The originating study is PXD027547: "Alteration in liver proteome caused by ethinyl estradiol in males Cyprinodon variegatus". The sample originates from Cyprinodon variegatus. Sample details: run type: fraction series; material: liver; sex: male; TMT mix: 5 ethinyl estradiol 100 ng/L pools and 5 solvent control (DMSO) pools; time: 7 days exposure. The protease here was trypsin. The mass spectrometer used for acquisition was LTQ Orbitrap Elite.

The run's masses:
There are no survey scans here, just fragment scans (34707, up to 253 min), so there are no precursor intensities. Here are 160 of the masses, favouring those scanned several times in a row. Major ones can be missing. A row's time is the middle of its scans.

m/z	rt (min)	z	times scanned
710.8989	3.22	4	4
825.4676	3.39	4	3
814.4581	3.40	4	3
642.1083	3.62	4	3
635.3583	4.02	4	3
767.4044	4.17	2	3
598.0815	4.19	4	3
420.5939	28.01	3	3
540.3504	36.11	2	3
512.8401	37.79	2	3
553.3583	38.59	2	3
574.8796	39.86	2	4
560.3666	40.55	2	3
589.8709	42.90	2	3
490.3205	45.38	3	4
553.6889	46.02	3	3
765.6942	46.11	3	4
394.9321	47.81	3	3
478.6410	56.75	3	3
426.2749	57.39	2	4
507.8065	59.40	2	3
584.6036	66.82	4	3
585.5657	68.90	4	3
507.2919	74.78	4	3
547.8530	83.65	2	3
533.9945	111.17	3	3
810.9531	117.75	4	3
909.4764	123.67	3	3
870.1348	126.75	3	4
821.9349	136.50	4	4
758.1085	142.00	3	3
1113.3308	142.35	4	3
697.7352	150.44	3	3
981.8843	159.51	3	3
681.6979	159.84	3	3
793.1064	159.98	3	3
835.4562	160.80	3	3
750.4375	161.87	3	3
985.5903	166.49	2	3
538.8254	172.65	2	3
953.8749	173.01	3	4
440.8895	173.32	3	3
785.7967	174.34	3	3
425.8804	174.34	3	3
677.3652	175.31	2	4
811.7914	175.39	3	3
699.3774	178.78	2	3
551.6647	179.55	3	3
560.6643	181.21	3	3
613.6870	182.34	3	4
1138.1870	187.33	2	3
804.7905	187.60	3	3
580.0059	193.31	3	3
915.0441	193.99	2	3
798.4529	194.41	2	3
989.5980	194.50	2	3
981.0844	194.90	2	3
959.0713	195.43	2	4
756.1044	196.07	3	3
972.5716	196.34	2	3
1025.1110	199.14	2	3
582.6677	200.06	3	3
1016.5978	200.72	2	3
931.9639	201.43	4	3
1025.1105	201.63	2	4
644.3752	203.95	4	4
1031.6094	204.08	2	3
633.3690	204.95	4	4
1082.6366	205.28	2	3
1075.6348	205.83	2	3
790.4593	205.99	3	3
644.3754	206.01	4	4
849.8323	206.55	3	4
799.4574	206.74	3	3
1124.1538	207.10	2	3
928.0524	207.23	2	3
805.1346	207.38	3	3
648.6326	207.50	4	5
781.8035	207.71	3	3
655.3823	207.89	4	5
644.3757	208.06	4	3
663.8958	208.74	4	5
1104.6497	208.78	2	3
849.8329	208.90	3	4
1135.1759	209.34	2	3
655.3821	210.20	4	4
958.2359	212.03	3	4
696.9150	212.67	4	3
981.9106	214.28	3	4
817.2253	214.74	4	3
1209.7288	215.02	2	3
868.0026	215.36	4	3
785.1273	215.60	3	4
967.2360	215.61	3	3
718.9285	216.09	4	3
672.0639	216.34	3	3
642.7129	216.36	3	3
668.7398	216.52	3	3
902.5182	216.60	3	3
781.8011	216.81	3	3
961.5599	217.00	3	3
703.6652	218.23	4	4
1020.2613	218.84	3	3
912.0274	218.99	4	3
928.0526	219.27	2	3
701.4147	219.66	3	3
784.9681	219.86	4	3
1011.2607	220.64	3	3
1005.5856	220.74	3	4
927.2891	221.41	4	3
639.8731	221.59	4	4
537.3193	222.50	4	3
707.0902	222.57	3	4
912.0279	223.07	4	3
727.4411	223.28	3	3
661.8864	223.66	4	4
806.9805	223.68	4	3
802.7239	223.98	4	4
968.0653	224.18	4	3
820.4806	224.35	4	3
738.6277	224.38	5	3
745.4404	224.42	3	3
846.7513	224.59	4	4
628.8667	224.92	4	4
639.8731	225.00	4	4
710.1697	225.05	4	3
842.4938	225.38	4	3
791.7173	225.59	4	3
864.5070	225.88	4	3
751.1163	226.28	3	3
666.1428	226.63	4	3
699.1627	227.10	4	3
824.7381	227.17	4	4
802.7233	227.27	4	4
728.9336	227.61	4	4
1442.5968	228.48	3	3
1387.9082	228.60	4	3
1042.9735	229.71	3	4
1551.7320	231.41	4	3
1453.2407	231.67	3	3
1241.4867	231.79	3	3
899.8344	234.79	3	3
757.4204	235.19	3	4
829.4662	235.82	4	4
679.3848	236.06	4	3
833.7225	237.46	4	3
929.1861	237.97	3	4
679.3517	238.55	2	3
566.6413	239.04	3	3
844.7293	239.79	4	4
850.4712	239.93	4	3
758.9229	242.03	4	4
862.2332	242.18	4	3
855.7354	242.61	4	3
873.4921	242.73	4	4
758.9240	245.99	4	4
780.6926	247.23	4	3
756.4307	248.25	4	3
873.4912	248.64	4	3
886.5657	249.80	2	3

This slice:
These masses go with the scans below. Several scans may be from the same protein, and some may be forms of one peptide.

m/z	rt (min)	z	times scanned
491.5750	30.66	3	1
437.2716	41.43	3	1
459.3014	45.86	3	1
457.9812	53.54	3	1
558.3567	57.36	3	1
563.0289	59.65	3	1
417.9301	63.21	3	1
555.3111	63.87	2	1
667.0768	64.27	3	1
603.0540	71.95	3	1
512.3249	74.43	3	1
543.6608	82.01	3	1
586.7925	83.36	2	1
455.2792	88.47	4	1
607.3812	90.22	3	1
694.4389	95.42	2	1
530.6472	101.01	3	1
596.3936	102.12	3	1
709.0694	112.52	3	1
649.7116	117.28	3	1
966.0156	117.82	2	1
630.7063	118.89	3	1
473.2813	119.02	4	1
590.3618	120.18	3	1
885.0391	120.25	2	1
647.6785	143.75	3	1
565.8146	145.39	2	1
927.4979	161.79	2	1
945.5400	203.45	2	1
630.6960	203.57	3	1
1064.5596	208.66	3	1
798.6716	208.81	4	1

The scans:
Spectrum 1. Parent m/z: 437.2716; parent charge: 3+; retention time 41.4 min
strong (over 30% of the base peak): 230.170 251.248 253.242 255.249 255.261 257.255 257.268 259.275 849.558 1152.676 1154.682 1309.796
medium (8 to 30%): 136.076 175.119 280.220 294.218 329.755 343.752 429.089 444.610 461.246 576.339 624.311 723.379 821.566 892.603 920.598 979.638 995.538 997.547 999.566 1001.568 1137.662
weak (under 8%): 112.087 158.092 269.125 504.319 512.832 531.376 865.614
Peak identities: {"y1": 175.119, "y4": 461.246, "y5": 624.311, "y6": 723.379, "b1(2+)": 294.218, "b2(2+)": 343.752, "b3": 849.558, "b4": 920.598, "b5(2+)": 504.319, "y1-17": 158.092, "a3": 821.566, "a4": 892.603, "prec": 1309.796, "immonium R-17": 112.087, "immonium Y": 136.076, "cleaved tag": 230.170}
ID: (tmt)-K(tmt)VYASQR
Certainty: very high, 99%
From: Ribosomal protein L4 (A0A3Q2DTL6)

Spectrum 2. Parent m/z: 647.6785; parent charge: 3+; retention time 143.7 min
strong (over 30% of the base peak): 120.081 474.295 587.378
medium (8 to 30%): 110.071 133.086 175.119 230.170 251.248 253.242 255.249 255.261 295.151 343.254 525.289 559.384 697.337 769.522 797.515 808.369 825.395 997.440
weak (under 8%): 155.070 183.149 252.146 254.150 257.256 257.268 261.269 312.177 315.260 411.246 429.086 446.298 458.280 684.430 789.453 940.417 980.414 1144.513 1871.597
Peak identities: {"y1": 175.119, "y2": 312.177, "y3": 411.246, "y4": 525.289, "y6": 697.337, "y7": 825.395, "y8": 940.417, "y9": 997.440, "y10": 1144.513, "b1": 343.254, "b2": 474.295, "b3": 587.378, "b4": 684.430, "b5": 797.515, "y2-17": 295.151, "y7-17": 808.369, "y9-17": 980.414, "a1": 315.260, "a2": 446.298, "a3": 559.384, "a5": 769.522, "immonium H": 110.071, "immonium F": 120.081, "cleaved tag": 230.170}
ID: (tmt)-LMLPLFGDQGDNVHR
Certainty: very high, 99%
From: UDP-glucuronosyltransferase (A0A3Q2DCU6)

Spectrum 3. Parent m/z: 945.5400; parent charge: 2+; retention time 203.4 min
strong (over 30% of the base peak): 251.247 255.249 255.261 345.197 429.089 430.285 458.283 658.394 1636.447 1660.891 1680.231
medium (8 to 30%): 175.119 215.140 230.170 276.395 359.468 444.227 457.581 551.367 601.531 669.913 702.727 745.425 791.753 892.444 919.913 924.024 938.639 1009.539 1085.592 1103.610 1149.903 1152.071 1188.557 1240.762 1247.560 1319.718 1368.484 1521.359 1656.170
Peak identities: {"y1": 175.119, "y13": 1319.718, "b1": 345.197, "b2": 458.283, "b4": 658.394, "b5": 745.425, "b9": 1103.610, "b9-18": 1085.592, "a2": 430.285, "cleaved tag": 230.170}
ID: (tmt)-DLISSLTSGLLTIGDR
Certainty: high, 90%
From: ATP-citrate synthase (A0A3Q2CBX8)

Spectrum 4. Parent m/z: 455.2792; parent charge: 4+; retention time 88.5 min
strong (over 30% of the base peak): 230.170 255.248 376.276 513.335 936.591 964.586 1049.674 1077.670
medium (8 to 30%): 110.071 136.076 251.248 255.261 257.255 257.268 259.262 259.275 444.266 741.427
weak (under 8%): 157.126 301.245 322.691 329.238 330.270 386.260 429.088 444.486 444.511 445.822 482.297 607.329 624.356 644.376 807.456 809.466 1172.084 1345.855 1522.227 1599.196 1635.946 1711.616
Peak identities: {"y1": 376.276, "y2": 513.335, "y3": 644.376, "y3(2+)": 322.691, "y4": 741.427, "b1": 329.238, "b2": 444.266, "b3": 607.329, "b4": 964.586, "b5": 1077.670, "a1": 301.245, "a4": 936.591, "a5": 1049.674, "immonium H": 110.071, "immonium Y": 136.076, "cleaved tag": 230.170}
ID: (tmt)-VDYK(tmt)LPMHK(tmt)
Certainty: very high, 99%
From: Ribosomal protein L4 (A0A3Q2DTL6)

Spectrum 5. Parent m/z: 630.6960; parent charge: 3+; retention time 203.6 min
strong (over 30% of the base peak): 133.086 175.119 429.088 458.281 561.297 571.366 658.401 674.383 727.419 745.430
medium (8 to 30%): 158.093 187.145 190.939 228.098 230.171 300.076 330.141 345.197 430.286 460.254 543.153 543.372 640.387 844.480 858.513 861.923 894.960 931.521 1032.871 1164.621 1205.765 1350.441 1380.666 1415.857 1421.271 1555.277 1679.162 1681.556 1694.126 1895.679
The same neutral mass as scan 3, at another charge and at about the same time. The peaks in common include scan 3's b1, b2, b4, b5 and y1.
Peak identities: {"y1": 175.119, "y4": 460.254, "y5": 561.297, "y6": 674.383, "y9": 931.521, "b1": 345.197, "b2": 458.281, "b3": 571.366, "b4": 658.401, "b5": 745.430, "b6": 858.513, "y1-17": 158.093, "y3-17": 330.141, "b4-18": 640.387, "b5-18": 727.419, "a2": 430.286, "a3": 543.372, "cleaved tag": 230.171}
ID: (tmt)-DLISSLTSGLLTIGDR
Certainty: very high, 99%
From: ATP-citrate synthase (A0A3Q2CBX8)

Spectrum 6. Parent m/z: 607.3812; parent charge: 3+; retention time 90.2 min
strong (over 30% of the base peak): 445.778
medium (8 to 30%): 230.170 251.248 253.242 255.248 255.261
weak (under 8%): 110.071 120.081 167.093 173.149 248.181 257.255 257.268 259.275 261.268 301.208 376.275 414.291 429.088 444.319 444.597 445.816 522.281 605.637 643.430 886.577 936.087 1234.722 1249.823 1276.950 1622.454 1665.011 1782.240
Peak identities: {"y1": 376.275, "y4": 643.430, "b1": 301.208, "b2": 414.291, "b4": 886.577, "b7": 1234.722, "cleaved tag": 230.170}
ID: (tmt)-AIK(tmt)DYQGPLK(tmt)
Certainty: high, 90%
From: ATP-citrate synthase (A0A3Q2CBX8)

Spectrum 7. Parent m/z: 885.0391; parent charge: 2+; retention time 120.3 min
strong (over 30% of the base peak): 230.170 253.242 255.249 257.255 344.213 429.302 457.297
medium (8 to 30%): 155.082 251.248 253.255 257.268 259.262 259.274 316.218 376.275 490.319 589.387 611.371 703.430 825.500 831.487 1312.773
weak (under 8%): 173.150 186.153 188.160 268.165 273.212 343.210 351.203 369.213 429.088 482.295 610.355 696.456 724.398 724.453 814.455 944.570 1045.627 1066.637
Peak identities: {"y1": 376.275, "y2": 490.319, "y3": 589.387, "y4": 703.430, "y5": 831.487, "y6": 944.570, "y7": 1045.627, "y10": 1312.773, "b1": 344.213, "b2": 457.297, "b4": 611.371, "b5": 724.453, "b6": 825.500, "b8": 1066.637, "y5-17": 814.455, "a1": 316.218, "a2": 429.302, "a5": 696.456, "int(PG)": 155.082, "int(IPG)": 268.165, "int(PGIT)": 369.213, "int(PGITL)": 482.295, "int(PGITLQ)": 610.355, "cleaved tag": 230.170}
ID: (tmt)-NIPGITLQNVNK(tmt)
Certainty: very high, 99%
From: Ribosomal protein L4 (A0A3Q2DTL6)

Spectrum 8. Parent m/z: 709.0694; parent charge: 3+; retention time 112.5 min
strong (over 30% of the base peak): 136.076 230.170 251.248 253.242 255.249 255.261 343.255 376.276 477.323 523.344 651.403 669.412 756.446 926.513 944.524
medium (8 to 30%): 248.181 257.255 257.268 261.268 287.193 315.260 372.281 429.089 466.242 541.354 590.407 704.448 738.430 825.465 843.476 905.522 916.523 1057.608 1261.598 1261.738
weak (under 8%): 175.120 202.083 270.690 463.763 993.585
Peak identities: {"y1": 376.276, "y2": 477.323, "y3": 590.407, "y4": 704.448, "y6": 905.522, "b1": 343.255, "b3": 541.354, "b4": 669.412, "b5": 756.446, "b6": 843.476, "b7": 944.524, "b8": 1057.608, "y3-17(2+)": 287.193, "b3-18": 523.344, "b4-18": 651.403, "b5-18": 738.430, "b6-18": 825.465, "b7-18": 926.513, "a1": 315.260, "a7": 916.523, "int(SN)": 202.083, "immonium Y": 136.076, "cleaved tag": 230.170}
ID: (tmt)-LPTQSSTLYSNNITK(tmt)
Certainty: very high, 99%
From: NAD(P) transhydrogenase, mitochondrial (A0A3Q2D1J0)

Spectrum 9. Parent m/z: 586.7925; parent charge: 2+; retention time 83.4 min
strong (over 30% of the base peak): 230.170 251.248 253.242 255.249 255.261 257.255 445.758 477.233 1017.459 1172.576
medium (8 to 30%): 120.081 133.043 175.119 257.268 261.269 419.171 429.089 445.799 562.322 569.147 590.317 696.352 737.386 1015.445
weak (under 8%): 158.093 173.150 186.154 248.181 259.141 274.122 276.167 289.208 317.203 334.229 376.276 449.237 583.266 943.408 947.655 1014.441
Peak identities: {"y1": 175.119, "y2": 276.167, "y4": 583.266, "y5": 696.352, "b1": 317.203, "b2": 477.233, "b3": 590.317, "b4": 737.386, "y1-17": 158.093, "y2-17": 259.141, "y3-17": 419.171, "a1": 289.208, "a2": 449.237, "a3": 562.322, "prec": 1172.576, "immonium F": 120.081, "immonium C(cam)": 133.043, "cleaved tag": 230.170}
ID: (tmt)-SC(cam)LFC(cam)TR
Certainty: very high, 99%
From: UDP-glucuronosyltransferase (A0A3Q2DCU6)

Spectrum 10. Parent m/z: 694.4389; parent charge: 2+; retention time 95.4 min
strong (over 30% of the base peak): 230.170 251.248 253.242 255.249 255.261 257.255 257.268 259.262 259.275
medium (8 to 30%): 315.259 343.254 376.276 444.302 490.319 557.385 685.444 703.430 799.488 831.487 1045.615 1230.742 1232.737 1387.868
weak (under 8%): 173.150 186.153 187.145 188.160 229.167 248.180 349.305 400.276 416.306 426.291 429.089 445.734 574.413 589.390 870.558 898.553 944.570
Against scan 7, this peptide measures about 381.20 Da lighter. Recurring here: that scan's y1, y2, y3, y4, y5, y6 and y7. Shifted by that mass: that scan's b5 to 343.254 (b1 here), b6 to 444.302 (b2 here), b8 to 685.444 (b4 here).
Peak identities: {"y1": 376.276, "y2": 490.319, "y3": 589.390, "y4": 703.430, "y5": 831.487, "y6": 944.570, "y7": 1045.615, "b1": 343.254, "b2": 444.302, "b3": 557.385, "b4": 685.444, "b5": 799.488, "b6": 898.553, "b2-18": 426.291, "a1": 315.259, "a2": 416.306, "a6": 870.558, "prec": 1387.868, "cleaved tag": 230.170}
ID: (tmt)-ITLQNVNK(tmt)
Certainty: very high, 99%
From: Ribosomal protein L4 (A0A3Q2DTL6)

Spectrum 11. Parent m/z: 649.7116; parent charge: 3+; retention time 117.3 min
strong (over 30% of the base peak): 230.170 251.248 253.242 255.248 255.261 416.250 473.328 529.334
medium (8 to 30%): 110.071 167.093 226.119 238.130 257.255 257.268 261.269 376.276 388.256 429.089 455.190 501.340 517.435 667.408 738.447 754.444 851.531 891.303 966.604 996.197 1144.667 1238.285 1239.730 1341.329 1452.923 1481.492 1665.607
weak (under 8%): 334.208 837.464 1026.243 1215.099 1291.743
Peak identities: {"y1": 376.276, "y2": 473.328, "y3": 667.408, "y3(2+)": 334.208, "y4": 738.447, "y5": 851.531, "b1": 416.250, "b2": 529.334, "b4": 754.444, "a1": 388.256, "a2": 501.340, "int(PQND)": 455.190, "immonium H": 110.071, "cleaved tag": 230.170}
ID: (tmt)-WLPQNDLLAH(cam)PK(tmt)
Certainty: high, 90%
From: UDP-glucuronosyltransferase (A0A3Q2DCU6)

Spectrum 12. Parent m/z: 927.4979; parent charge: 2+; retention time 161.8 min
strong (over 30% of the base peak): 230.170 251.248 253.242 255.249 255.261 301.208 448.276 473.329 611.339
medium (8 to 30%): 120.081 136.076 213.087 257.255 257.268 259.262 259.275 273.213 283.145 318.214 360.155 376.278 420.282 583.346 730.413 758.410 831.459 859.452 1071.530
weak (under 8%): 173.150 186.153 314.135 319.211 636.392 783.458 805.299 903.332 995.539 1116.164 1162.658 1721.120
Peak identities: none made
ID: not identified

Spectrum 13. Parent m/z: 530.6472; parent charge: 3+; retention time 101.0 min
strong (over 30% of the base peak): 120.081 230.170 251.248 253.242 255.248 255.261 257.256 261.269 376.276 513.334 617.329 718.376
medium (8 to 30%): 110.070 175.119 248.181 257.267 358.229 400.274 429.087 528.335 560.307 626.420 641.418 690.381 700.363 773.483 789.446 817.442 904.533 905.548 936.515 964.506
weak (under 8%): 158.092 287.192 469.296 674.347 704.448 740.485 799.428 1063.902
Peak identities: {"y1": 376.276, "y2": 513.334, "y3": 626.420, "y4": 773.483, "b1": 287.192, "b2": 400.274, "b3": 560.307, "b4": 617.329, "b5": 718.376, "b6": 817.442, "b7": 964.506, "b5-18": 700.363, "b6-18": 799.428, "a5": 690.381, "a6": 789.446, "a7": 936.515, "immonium H": 110.070, "immonium F": 120.081, "cleaved tag": 230.170}
ID: (tmt)-GLC(cam)GTVFIHK(tmt)
Certainty: very high, 99%
From: Triokinase/FMN cyclase (A0A3Q2CTX9)

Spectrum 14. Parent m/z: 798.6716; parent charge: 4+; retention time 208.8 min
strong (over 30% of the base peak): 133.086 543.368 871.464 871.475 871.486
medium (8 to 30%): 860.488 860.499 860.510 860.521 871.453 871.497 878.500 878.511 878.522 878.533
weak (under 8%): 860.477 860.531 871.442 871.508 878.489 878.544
Peak identities: {"y7": 871.486, "b3": 543.368, "b6": 878.522, "b6-18": 860.510}
ID: (tmt)-LVTFTSLQSLGC(cam)EALLDNEPLMNQLR
Certainty: low, 60%
From: UDP-glucuronosyltransferase (A0A3Q2DCU6), if the peptide is right

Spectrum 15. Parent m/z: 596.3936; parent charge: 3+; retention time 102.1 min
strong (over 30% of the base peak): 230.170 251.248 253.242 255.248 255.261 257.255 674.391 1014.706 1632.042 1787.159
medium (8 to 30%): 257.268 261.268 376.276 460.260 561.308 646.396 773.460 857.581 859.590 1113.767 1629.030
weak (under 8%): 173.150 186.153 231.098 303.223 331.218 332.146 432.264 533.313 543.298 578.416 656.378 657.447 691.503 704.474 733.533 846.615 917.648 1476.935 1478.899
Peak identities: {"y1": 376.276, "y2": 733.533, "y3": 846.615, "y4": 917.648, "y5": 1014.706, "y6": 1113.767, "b1": 331.218, "b2": 460.260, "b3": 561.308, "b4": 674.391, "b5": 773.460, "b3-18": 543.298, "b4-18": 656.378, "a1": 303.223, "a2": 432.264, "a3": 533.313, "a4": 646.396, "prec": 1787.159, "cleaved tag": 230.170}
ID: (tmt)-TETLVPALK(tmt)K(tmt)
Certainty: very high, 99%
From: UDP-glucuronosyltransferase (A0A3Q2DCU6)

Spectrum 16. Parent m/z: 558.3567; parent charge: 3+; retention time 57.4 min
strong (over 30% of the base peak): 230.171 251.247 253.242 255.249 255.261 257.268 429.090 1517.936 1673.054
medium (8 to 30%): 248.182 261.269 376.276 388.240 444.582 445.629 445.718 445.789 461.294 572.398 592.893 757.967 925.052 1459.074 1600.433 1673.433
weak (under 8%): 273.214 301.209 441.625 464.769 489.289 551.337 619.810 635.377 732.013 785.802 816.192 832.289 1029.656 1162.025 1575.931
Peak identities: {"y1": 376.276, "y3": 572.398, "y7(2+)": 592.893, "b1": 301.209, "b2": 388.240, "b3": 489.289, "b7(2+)": 551.337, "a1": 273.214, "a3": 461.294, "prec": 1673.054, "cleaved tag": 230.171}
ID: (tmt)-ASTPASK(tmt)PVK(tmt)
Certainty: moderate, 75%
From: Nucleolar and coiled-body phosphoprotein 1 (A0A3Q2DQP5), if the peptide is right

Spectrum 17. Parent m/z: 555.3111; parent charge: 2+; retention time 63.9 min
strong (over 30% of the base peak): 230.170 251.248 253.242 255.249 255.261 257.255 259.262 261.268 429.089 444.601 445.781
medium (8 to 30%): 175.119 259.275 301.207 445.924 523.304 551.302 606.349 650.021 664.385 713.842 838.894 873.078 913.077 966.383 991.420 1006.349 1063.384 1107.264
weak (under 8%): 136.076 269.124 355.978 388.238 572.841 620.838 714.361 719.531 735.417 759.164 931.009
Peak identities: {"y1": 175.119, "b1": 301.207, "b2": 388.238, "b3": 551.302, "b4": 664.385, "b5": 735.417, "a3": 523.304, "immonium Y": 136.076, "cleaved tag": 230.170}
ID: (tmt)-ASYIAAER
Certainty: high, 90%
From: Triokinase/FMN cyclase (A0A3Q2CTX9)

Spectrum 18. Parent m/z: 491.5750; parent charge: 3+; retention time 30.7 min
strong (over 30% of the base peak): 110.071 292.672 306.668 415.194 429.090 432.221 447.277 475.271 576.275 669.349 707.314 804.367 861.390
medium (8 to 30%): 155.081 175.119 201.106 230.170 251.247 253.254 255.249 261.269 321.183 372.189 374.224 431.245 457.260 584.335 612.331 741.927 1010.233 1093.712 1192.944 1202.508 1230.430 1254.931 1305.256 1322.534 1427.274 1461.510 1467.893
Peak identities: {"y1": 175.119, "y4": 432.221, "y6": 576.275, "y7": 707.314, "y8": 804.367, "y9": 861.390, "b2": 374.224, "b3": 475.271, "b4": 612.331, "b4(2+)": 306.668, "b5": 669.349, "y4-17": 415.194, "b3-18": 457.260, "a3": 447.277, "a4": 584.335, "int(GP)": 155.081, "immonium H": 110.071, "cleaved tag": 230.170}
ID: (tmt)-SGTHGPMGSP(ox)GSR
Certainty: very high, 99%
From: Collagen, type I, alpha 2 (A0A3Q2FX51)

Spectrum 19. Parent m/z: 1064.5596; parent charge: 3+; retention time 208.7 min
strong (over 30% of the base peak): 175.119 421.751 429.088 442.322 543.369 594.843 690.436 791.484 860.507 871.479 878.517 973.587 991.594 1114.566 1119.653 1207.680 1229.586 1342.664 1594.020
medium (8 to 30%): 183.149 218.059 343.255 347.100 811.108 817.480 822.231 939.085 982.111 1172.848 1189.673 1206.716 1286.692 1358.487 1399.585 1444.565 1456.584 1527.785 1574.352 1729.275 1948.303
Peak identities: {"y1": 175.119, "y7": 871.479, "y9": 1114.566, "y10": 1229.586, "y11": 1342.664, "b1": 343.255, "b2": 442.322, "b3": 543.369, "b4": 690.436, "b5": 791.484, "b6": 878.517, "b7": 991.594, "b8": 1119.653, "b6-18": 860.507, "b7-18": 973.587, "b9-17": 1189.673, "int(GC(cam))": 218.059, "int(GC(cam)E)": 347.100}
ID: (tmt)-LVTFTSLQSLGC(cam)EALLDNEPLMNQLR
Certainty: very high, 99%
From: UDP-glucuronosyltransferase (A0A3Q2DCU6)

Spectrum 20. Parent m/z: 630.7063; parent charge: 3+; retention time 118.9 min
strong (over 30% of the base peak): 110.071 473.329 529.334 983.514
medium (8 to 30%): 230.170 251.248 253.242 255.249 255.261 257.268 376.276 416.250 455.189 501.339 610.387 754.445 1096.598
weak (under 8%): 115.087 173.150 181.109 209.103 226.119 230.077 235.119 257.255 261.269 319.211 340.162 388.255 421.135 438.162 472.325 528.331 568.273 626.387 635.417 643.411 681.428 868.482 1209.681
Relative to scan 11, the neutral mass is about 57.02 Da lighter. Recurring here: scan 11's b1, b2, b4, y1 and y2. Shifted by that mass: scan 11's y3 to 610.387, y4 to 681.428.
Peak identities: {"y1": 376.276, "y2": 473.329, "y3": 610.387, "y4": 681.428, "b1": 416.250, "b2": 529.334, "b3": 626.387, "b4": 754.445, "b5": 868.482, "b6": 983.514, "b7": 1096.598, "b8": 1209.681, "a1": 388.255, "a2": 501.339, "int(AH-28)": 181.109, "int(AH)": 209.103, "int(PQ)": 226.119, "int(ND)": 230.077, "int(HP)": 235.119, "int(PQN)": 340.162, "int(PQND)": 455.189, "int(PQNDL)": 568.273, "immonium H": 110.071, "cleaved tag": 230.170}
ID: (tmt)-WLPQNDLLAHPK(tmt)
Certainty: very high, 99%
From: UDP-glucuronosyltransferase (A0A3Q2DCU6)

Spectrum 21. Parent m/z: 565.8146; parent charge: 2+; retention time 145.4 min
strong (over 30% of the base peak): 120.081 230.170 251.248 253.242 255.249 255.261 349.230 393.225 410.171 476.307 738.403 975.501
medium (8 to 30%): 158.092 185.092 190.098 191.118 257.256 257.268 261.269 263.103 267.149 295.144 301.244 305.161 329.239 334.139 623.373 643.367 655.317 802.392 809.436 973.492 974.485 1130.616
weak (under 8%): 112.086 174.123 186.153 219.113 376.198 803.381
Peak identities: {"y3": 393.225, "y5": 655.317, "y6": 802.392, "b1": 329.239, "b2": 476.307, "b3": 623.373, "b4": 738.403, "b5": 809.436, "y1-17": 158.092, "y2-17": 305.161, "y3-17": 376.198, "a1": 301.244, "prec": 1130.616, "int(FDA)": 334.139, "int(FFD)": 410.171, "immonium R-17": 112.086, "immonium F": 120.081, "cleaved tag": 230.170}
ID: (tmt)-VFFDAFR
Certainty: very high, 99%
From: UDP-glucuronosyltransferase (A0A3Q2DCU6)

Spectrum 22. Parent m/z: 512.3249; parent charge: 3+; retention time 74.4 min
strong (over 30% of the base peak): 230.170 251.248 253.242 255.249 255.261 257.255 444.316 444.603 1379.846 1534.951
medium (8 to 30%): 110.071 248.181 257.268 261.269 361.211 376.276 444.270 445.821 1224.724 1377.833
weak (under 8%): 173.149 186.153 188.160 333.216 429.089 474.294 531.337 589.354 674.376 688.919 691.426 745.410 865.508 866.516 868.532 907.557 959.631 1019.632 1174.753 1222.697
Peak identities: {"y1": 376.276, "y6(2+)": 531.337, "y7": 1174.753, "b1": 361.211, "b2": 474.294, "b4": 674.376, "b5": 745.410, "a1": 333.216, "prec": 1534.951, "cleaved tag": 230.170}
ID: (tmt)-MLAEAGK(tmt)K(tmt)
Certainty: high, 85%
From: NAD(P) transhydrogenase, mitochondrial (A0A3Q2D1J0)

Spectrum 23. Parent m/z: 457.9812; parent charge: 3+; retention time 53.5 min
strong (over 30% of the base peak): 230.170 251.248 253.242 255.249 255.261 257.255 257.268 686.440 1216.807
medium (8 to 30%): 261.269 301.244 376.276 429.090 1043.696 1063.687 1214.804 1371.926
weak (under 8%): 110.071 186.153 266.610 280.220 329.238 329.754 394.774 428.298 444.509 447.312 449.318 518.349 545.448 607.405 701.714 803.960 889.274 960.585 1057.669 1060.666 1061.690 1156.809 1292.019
Peak identities: {"y1": 376.276, "y2": 447.312, "y3": 518.349, "y5": 686.440, "y6": 1043.696, "b1": 329.238, "a1": 301.244, "prec": 1371.926, "cleaved tag": 230.170}
ID: (tmt)-VK(tmt)PAAAK(tmt)
Certainty: high, 90%
From: Nucleolar and coiled-body phosphoprotein 1 (A0A3Q2DQP5)

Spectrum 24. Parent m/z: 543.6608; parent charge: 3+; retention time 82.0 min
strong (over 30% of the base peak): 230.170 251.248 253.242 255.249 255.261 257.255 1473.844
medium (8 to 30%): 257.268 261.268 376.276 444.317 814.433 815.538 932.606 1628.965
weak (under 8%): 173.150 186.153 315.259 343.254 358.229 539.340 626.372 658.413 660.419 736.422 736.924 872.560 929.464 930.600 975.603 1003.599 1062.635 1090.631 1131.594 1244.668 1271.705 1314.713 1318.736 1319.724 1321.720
Peak identities: {"y1": 376.276, "y2": 539.340, "y3": 626.372, "y5": 814.433, "y6": 929.464, "b1": 343.254, "b3": 815.538, "b4": 872.560, "b5": 1003.599, "b6": 1090.631, "a1": 315.259, "a5": 975.603, "a6": 1062.635, "prec": 1628.965, "cleaved tag": 230.170}
ID: (tmt)-IK(tmt)DGMSYK(tmt)
Certainty: high, 90%
From: UDP-glucuronosyltransferase (A0A3Q2DCU6)

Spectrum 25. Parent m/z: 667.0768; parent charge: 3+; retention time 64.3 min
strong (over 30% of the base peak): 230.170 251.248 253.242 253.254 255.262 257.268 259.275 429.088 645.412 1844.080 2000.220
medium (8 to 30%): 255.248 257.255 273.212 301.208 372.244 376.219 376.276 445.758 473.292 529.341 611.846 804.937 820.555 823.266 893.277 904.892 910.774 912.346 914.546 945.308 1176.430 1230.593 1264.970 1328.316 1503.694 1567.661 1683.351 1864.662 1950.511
Peak identities: {"y1": 376.276, "y4": 645.412, "y7": 914.546, "b1": 301.208, "b2": 372.244, "b3": 473.292, "a1": 273.212, "cleaved tag": 230.170}
ID: (tmt)-AATPASK(tmt)PATPTAK(tmt)
Certainty: high, 90%
From: Nucleolar and coiled-body phosphoprotein 1 (A0A3Q2DQP5)

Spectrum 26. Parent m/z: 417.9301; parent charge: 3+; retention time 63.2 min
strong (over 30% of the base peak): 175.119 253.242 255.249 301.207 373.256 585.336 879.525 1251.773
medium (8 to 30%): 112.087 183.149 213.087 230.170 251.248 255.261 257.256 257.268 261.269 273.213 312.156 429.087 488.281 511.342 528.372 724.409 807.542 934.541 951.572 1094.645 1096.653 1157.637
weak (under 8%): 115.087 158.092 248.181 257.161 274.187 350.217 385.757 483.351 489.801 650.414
Peak identities: {"y1": 175.119, "y2": 274.187, "y3": 373.256, "y4": 488.281, "y5": 585.336, "y8": 951.572, "b1": 301.207, "b3": 511.342, "b6": 879.525, "b7(2+)": 489.801, "y1-17": 158.092, "y2-17": 257.161, "y6-17": 724.409, "y8-17": 934.541, "b4-17": 650.414, "a1": 273.213, "a3": 483.351, "prec": 1251.773, "int(PD)": 213.087, "int(PDV)": 312.156, "immonium R-17": 112.087, "cleaved tag": 230.170}
ID: (tmt)-APIRPDVVR
Certainty: very high, 99%
From: Ribosomal protein L4 (A0A3Q2DTL6)

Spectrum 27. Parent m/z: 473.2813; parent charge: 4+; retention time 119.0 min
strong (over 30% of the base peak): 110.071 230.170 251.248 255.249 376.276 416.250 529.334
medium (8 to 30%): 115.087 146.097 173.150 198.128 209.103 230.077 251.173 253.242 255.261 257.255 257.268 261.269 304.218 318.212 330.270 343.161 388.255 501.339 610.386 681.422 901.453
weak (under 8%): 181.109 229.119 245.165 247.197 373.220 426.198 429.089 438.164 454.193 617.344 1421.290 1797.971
Same neutral mass as scan 20, at another charge and at about the same time. The peaks in common include that scan's b1, b2, y1, y3 and y4.
Peak identities: {"y1": 376.276, "y3": 610.386, "y4": 681.422, "b1": 416.250, "b2": 529.334, "a1": 388.255, "a2": 501.339, "int(AH-28)": 181.109, "int(AH)": 209.103, "int(DL)": 229.119, "int(ND)": 230.077, "int(NDL)": 343.161, "immonium H": 110.071, "cleaved tag": 230.170}
ID: (tmt)-WLPQNDLLAHPK(tmt)
Certainty: high, 90%
From: UDP-glucuronosyltransferase (A0A3Q2DCU6)

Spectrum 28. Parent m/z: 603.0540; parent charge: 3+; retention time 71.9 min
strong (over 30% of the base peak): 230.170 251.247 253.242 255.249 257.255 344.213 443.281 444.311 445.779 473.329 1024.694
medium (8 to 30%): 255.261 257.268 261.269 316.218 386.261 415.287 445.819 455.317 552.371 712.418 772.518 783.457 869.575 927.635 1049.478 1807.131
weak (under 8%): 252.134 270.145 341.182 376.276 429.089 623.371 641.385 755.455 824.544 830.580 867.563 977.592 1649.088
Peak identities: {"y1": 376.276, "y2": 473.329, "y3": 830.580, "y4": 927.635, "y5": 1024.694, "b1": 344.213, "b2": 443.281, "b4": 641.385, "b5": 712.418, "b6": 783.457, "y2-18": 455.317, "b4-18": 623.371, "a1": 316.218, "a2": 415.287, "prec": 1807.131, "int(PTA-18)": 252.134, "int(PTA)": 270.145, "int(PTAA)": 341.182, "int(PPK(tmt))": 552.371, "cleaved tag": 230.170}
ID: (tmt)-NVPTAAPPK(tmt)PK(tmt)
Certainty: very high, 99%
From: NAD(P) transhydrogenase, mitochondrial (A0A3Q2D1J0)

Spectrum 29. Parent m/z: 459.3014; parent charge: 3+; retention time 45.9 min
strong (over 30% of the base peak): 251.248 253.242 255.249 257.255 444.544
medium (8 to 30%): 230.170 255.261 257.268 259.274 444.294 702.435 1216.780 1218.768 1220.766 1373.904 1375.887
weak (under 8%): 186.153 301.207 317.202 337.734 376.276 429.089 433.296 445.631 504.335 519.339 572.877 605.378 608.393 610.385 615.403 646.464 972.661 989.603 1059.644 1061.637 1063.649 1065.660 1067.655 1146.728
Peak identities: {"y1": 376.276, "y2": 433.296, "y3": 504.335, "y4": 605.378, "y5": 702.435, "b1": 317.202, "b2(2+)": 337.734, "a2": 646.464, "prec": 1375.887, "cleaved tag": 230.170}
ID: (tmt)-SK(tmt)PTAGK(tmt)
Certainty: high, 90%
From: Nucleolar and coiled-body phosphoprotein 1 (A0A3Q2DQP5)

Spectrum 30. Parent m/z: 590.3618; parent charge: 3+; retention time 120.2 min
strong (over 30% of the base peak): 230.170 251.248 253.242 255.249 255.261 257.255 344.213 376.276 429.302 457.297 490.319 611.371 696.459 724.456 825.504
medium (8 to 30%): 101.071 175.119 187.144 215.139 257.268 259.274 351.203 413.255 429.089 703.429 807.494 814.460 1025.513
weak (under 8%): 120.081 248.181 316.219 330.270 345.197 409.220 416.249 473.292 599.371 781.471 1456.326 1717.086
The same neutral mass as scan 7, at another charge and at about the same time. Shared peaks include scan 7's b1, b2, b4, b5, b6, y1, y2 and y4.
Peak identities: {"y1": 376.276, "y2": 490.319, "y4": 703.429, "y5(2+)": 416.249, "b1": 344.213, "b2": 457.297, "b4": 611.371, "b5": 724.456, "b6": 825.504, "y2-17": 473.292, "y5-17": 814.460, "b6-18": 807.494, "a1": 316.219, "a2": 429.302, "a5": 696.459, "int(IT-28)": 187.144, "int(IT)": 215.139, "immonium Q": 101.071, "cleaved tag": 230.170}
ID: (tmt)-NIPGITLQNVNK(tmt)
Certainty: very high, 99%
From: Ribosomal protein L4 (A0A3Q2DTL6)

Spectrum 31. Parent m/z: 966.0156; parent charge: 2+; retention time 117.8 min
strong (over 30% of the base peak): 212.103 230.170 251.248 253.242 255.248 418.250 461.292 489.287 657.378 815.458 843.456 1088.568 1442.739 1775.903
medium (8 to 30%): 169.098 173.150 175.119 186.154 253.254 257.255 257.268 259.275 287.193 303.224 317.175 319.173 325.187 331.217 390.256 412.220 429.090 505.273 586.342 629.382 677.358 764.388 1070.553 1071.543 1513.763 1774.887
Peak identities: {"y1": 175.119, "y3": 319.173, "y5": 505.273, "y7": 677.358, "y8": 764.388, "y11": 1088.568, "y14": 1442.739, "b1": 331.217, "b2": 418.250, "b3": 489.287, "b4": 586.342, "b5": 657.378, "b6": 843.456, "y11-18": 1070.553, "y11-17": 1071.543, "a1": 303.224, "a2": 390.256, "a3": 461.292, "a5": 629.382, "a6": 815.458, "int(AP)": 169.098, "int(PN)": 212.103, "int(PNL)": 325.187, "int(PNLS)": 412.220, "cleaved tag": 230.170}
ID: (tmt)-TSAPAWPNLSTASVSGR
Certainty: very high, 99%
From: Triokinase/FMN cyclase (A0A3Q2CTX9)

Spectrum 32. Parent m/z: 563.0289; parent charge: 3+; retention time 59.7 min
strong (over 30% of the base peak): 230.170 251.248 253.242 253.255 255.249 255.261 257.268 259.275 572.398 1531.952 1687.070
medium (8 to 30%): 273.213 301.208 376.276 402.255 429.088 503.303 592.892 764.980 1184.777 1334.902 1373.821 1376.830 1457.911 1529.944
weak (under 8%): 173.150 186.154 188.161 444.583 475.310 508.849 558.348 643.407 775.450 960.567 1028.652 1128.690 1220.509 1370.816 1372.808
Peak identities: {"y1": 376.276, "y3": 572.398, "y5(2+)": 508.849, "y7": 1184.777, "y7(2+)": 592.892, "b1": 301.208, "b2": 402.255, "b3": 503.303, "b7(2+)": 558.348, "a1": 273.213, "a3": 475.310, "prec": 1687.070, "cleaved tag": 230.170}
ID: (tmt)-ATTPASK(tmt)PVK(tmt)
Certainty: very high, 99%
From: Nucleolar and coiled-body phosphoprotein 1 (A0A3Q2DQP5)

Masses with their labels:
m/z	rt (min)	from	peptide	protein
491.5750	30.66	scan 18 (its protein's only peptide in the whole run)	(tmt)-SGTHGPMGSP(ox)GSR	Collagen, type I, alpha 2 (A0A3Q2FX51) (rests on one peptide)
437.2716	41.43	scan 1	(tmt)-K(tmt)VYASQR	Ribosomal protein L4 (A0A3Q2DTL6)
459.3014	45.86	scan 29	(tmt)-SK(tmt)PTAGK(tmt)	Nucleolar and coiled-body phosphoprotein 1 (A0A3Q2DQP5)
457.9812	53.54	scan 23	(tmt)-VK(tmt)PAAAK(tmt)	Nucleolar and coiled-body phosphoprotein 1 (A0A3Q2DQP5)
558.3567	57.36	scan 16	(tmt)-ASTPASK(tmt)PVK(tmt) (uncertain)	Nucleolar and coiled-body phosphoprotein 1 (A0A3Q2DQP5), if the peptide is right
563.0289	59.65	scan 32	(tmt)-ATTPASK(tmt)PVK(tmt)	Nucleolar and coiled-body phosphoprotein 1 (A0A3Q2DQP5)
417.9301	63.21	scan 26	(tmt)-APIRPDVVR	Ribosomal protein L4 (A0A3Q2DTL6)
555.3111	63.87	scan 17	(tmt)-ASYIAAER	Triokinase/FMN cyclase (A0A3Q2CTX9)
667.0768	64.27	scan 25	(tmt)-AATPASK(tmt)PATPTAK(tmt)	Nucleolar and coiled-body phosphoprotein 1 (A0A3Q2DQP5)
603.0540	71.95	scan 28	(tmt)-NVPTAAPPK(tmt)PK(tmt)	NAD(P) transhydrogenase, mitochondrial (A0A3Q2D1J0)
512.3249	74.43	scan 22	(tmt)-MLAEAGK(tmt)K(tmt)	NAD(P) transhydrogenase, mitochondrial (A0A3Q2D1J0)
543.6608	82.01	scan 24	(tmt)-IK(tmt)DGMSYK(tmt)	UDP-glucuronosyltransferase (A0A3Q2DCU6)
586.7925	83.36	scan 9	(tmt)-SC(cam)LFC(cam)TR	UDP-glucuronosyltransferase (A0A3Q2DCU6)
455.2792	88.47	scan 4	(tmt)-VDYK(tmt)LPMHK(tmt)	Ribosomal protein L4 (A0A3Q2DTL6)
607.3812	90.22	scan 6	(tmt)-AIK(tmt)DYQGPLK(tmt)	ATP-citrate synthase (A0A3Q2CBX8)
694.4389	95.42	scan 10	(tmt)-ITLQNVNK(tmt)	Ribosomal protein L4 (A0A3Q2DTL6)
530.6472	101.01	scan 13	(tmt)-GLC(cam)GTVFIHK(tmt)	Triokinase/FMN cyclase (A0A3Q2CTX9)
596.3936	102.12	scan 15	(tmt)-TETLVPALK(tmt)K(tmt)	UDP-glucuronosyltransferase (A0A3Q2DCU6)
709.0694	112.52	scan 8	(tmt)-LPTQSSTLYSNNITK(tmt)	NAD(P) transhydrogenase, mitochondrial (A0A3Q2D1J0)
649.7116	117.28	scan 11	(tmt)-WLPQNDLLAH(cam)PK(tmt)	UDP-glucuronosyltransferase (A0A3Q2DCU6)
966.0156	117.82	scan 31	(tmt)-TSAPAWPNLSTASVSGR	Triokinase/FMN cyclase (A0A3Q2CTX9)
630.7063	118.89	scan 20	(tmt)-WLPQNDLLAHPK(tmt)	UDP-glucuronosyltransferase (A0A3Q2DCU6)
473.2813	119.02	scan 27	(tmt)-WLPQNDLLAHPK(tmt)	UDP-glucuronosyltransferase (A0A3Q2DCU6)
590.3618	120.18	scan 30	(tmt)-NIPGITLQNVNK(tmt)	Ribosomal protein L4 (A0A3Q2DTL6)
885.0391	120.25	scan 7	(tmt)-NIPGITLQNVNK(tmt)	Ribosomal protein L4 (A0A3Q2DTL6)
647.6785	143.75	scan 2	(tmt)-LMLPLFGDQGDNVHR	UDP-glucuronosyltransferase (A0A3Q2DCU6)
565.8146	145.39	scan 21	(tmt)-VFFDAFR	UDP-glucuronosyltransferase (A0A3Q2DCU6)
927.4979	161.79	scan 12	unlabelled	-
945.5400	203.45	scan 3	(tmt)-DLISSLTSGLLTIGDR	ATP-citrate synthase (A0A3Q2CBX8)
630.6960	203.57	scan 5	(tmt)-DLISSLTSGLLTIGDR	ATP-citrate synthase (A0A3Q2CBX8)
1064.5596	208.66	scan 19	(tmt)-LVTFTSLQSLGC(cam)EALLDNEPLMNQLR	UDP-glucuronosyltransferase (A0A3Q2DCU6)
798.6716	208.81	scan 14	(tmt)-LVTFTSLQSLGC(cam)EALLDNEPLMNQLR (uncertain)	UDP-glucuronosyltransferase (A0A3Q2DCU6), if the peptide is right

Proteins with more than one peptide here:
- Scans 1, 4, 7, 10, 26 and 30: 5 peptides of Ribosomal protein L4 (A0A3Q2DTL6). These scans cover residues 30-38, 182-188, 223-234 and 275-283 of its 368 residues.
- Scans 2, 9, 11, 15, 19, 20, 21, 24 and 27: 7 peptides of UDP-glucuronosyltransferase (A0A3Q2DCU6). These scans cover residues 115-140, 237-244, 320-326, 353-364, 388-402, 419-428 and 508-514 of its 527 residues. Scan 14 may belong here too.
- Scans 3, 5 and 6: 2 peptides of ATP-citrate synthase (A0A3Q2CBX8). These scans cover residues 360-369 and 920-935 of its 1102 residues.
- Scans 8, 22 and 28: 3 peptides of NAD(P) transhydrogenase, mitochondrial (A0A3Q2D1J0). These scans cover residues 381-395, 444-454 and 951-958 of its 1087 residues.
- Scans 13, 17 and 31: 3 peptides of Triokinase/FMN cyclase (A0A3Q2CTX9). These scans cover residues 83-92, 261-277 and 456-463 of its 489 residues.
- Scans 23, 25, 29 and 32: 4 peptides of Nucleolar and coiled-body phosphoprotein 1 (A0A3Q2DQP5). These scans cover residues 542-548, 638-651, 709-718 and 871-877 of its 1036 residues. Scan 16 may belong here too.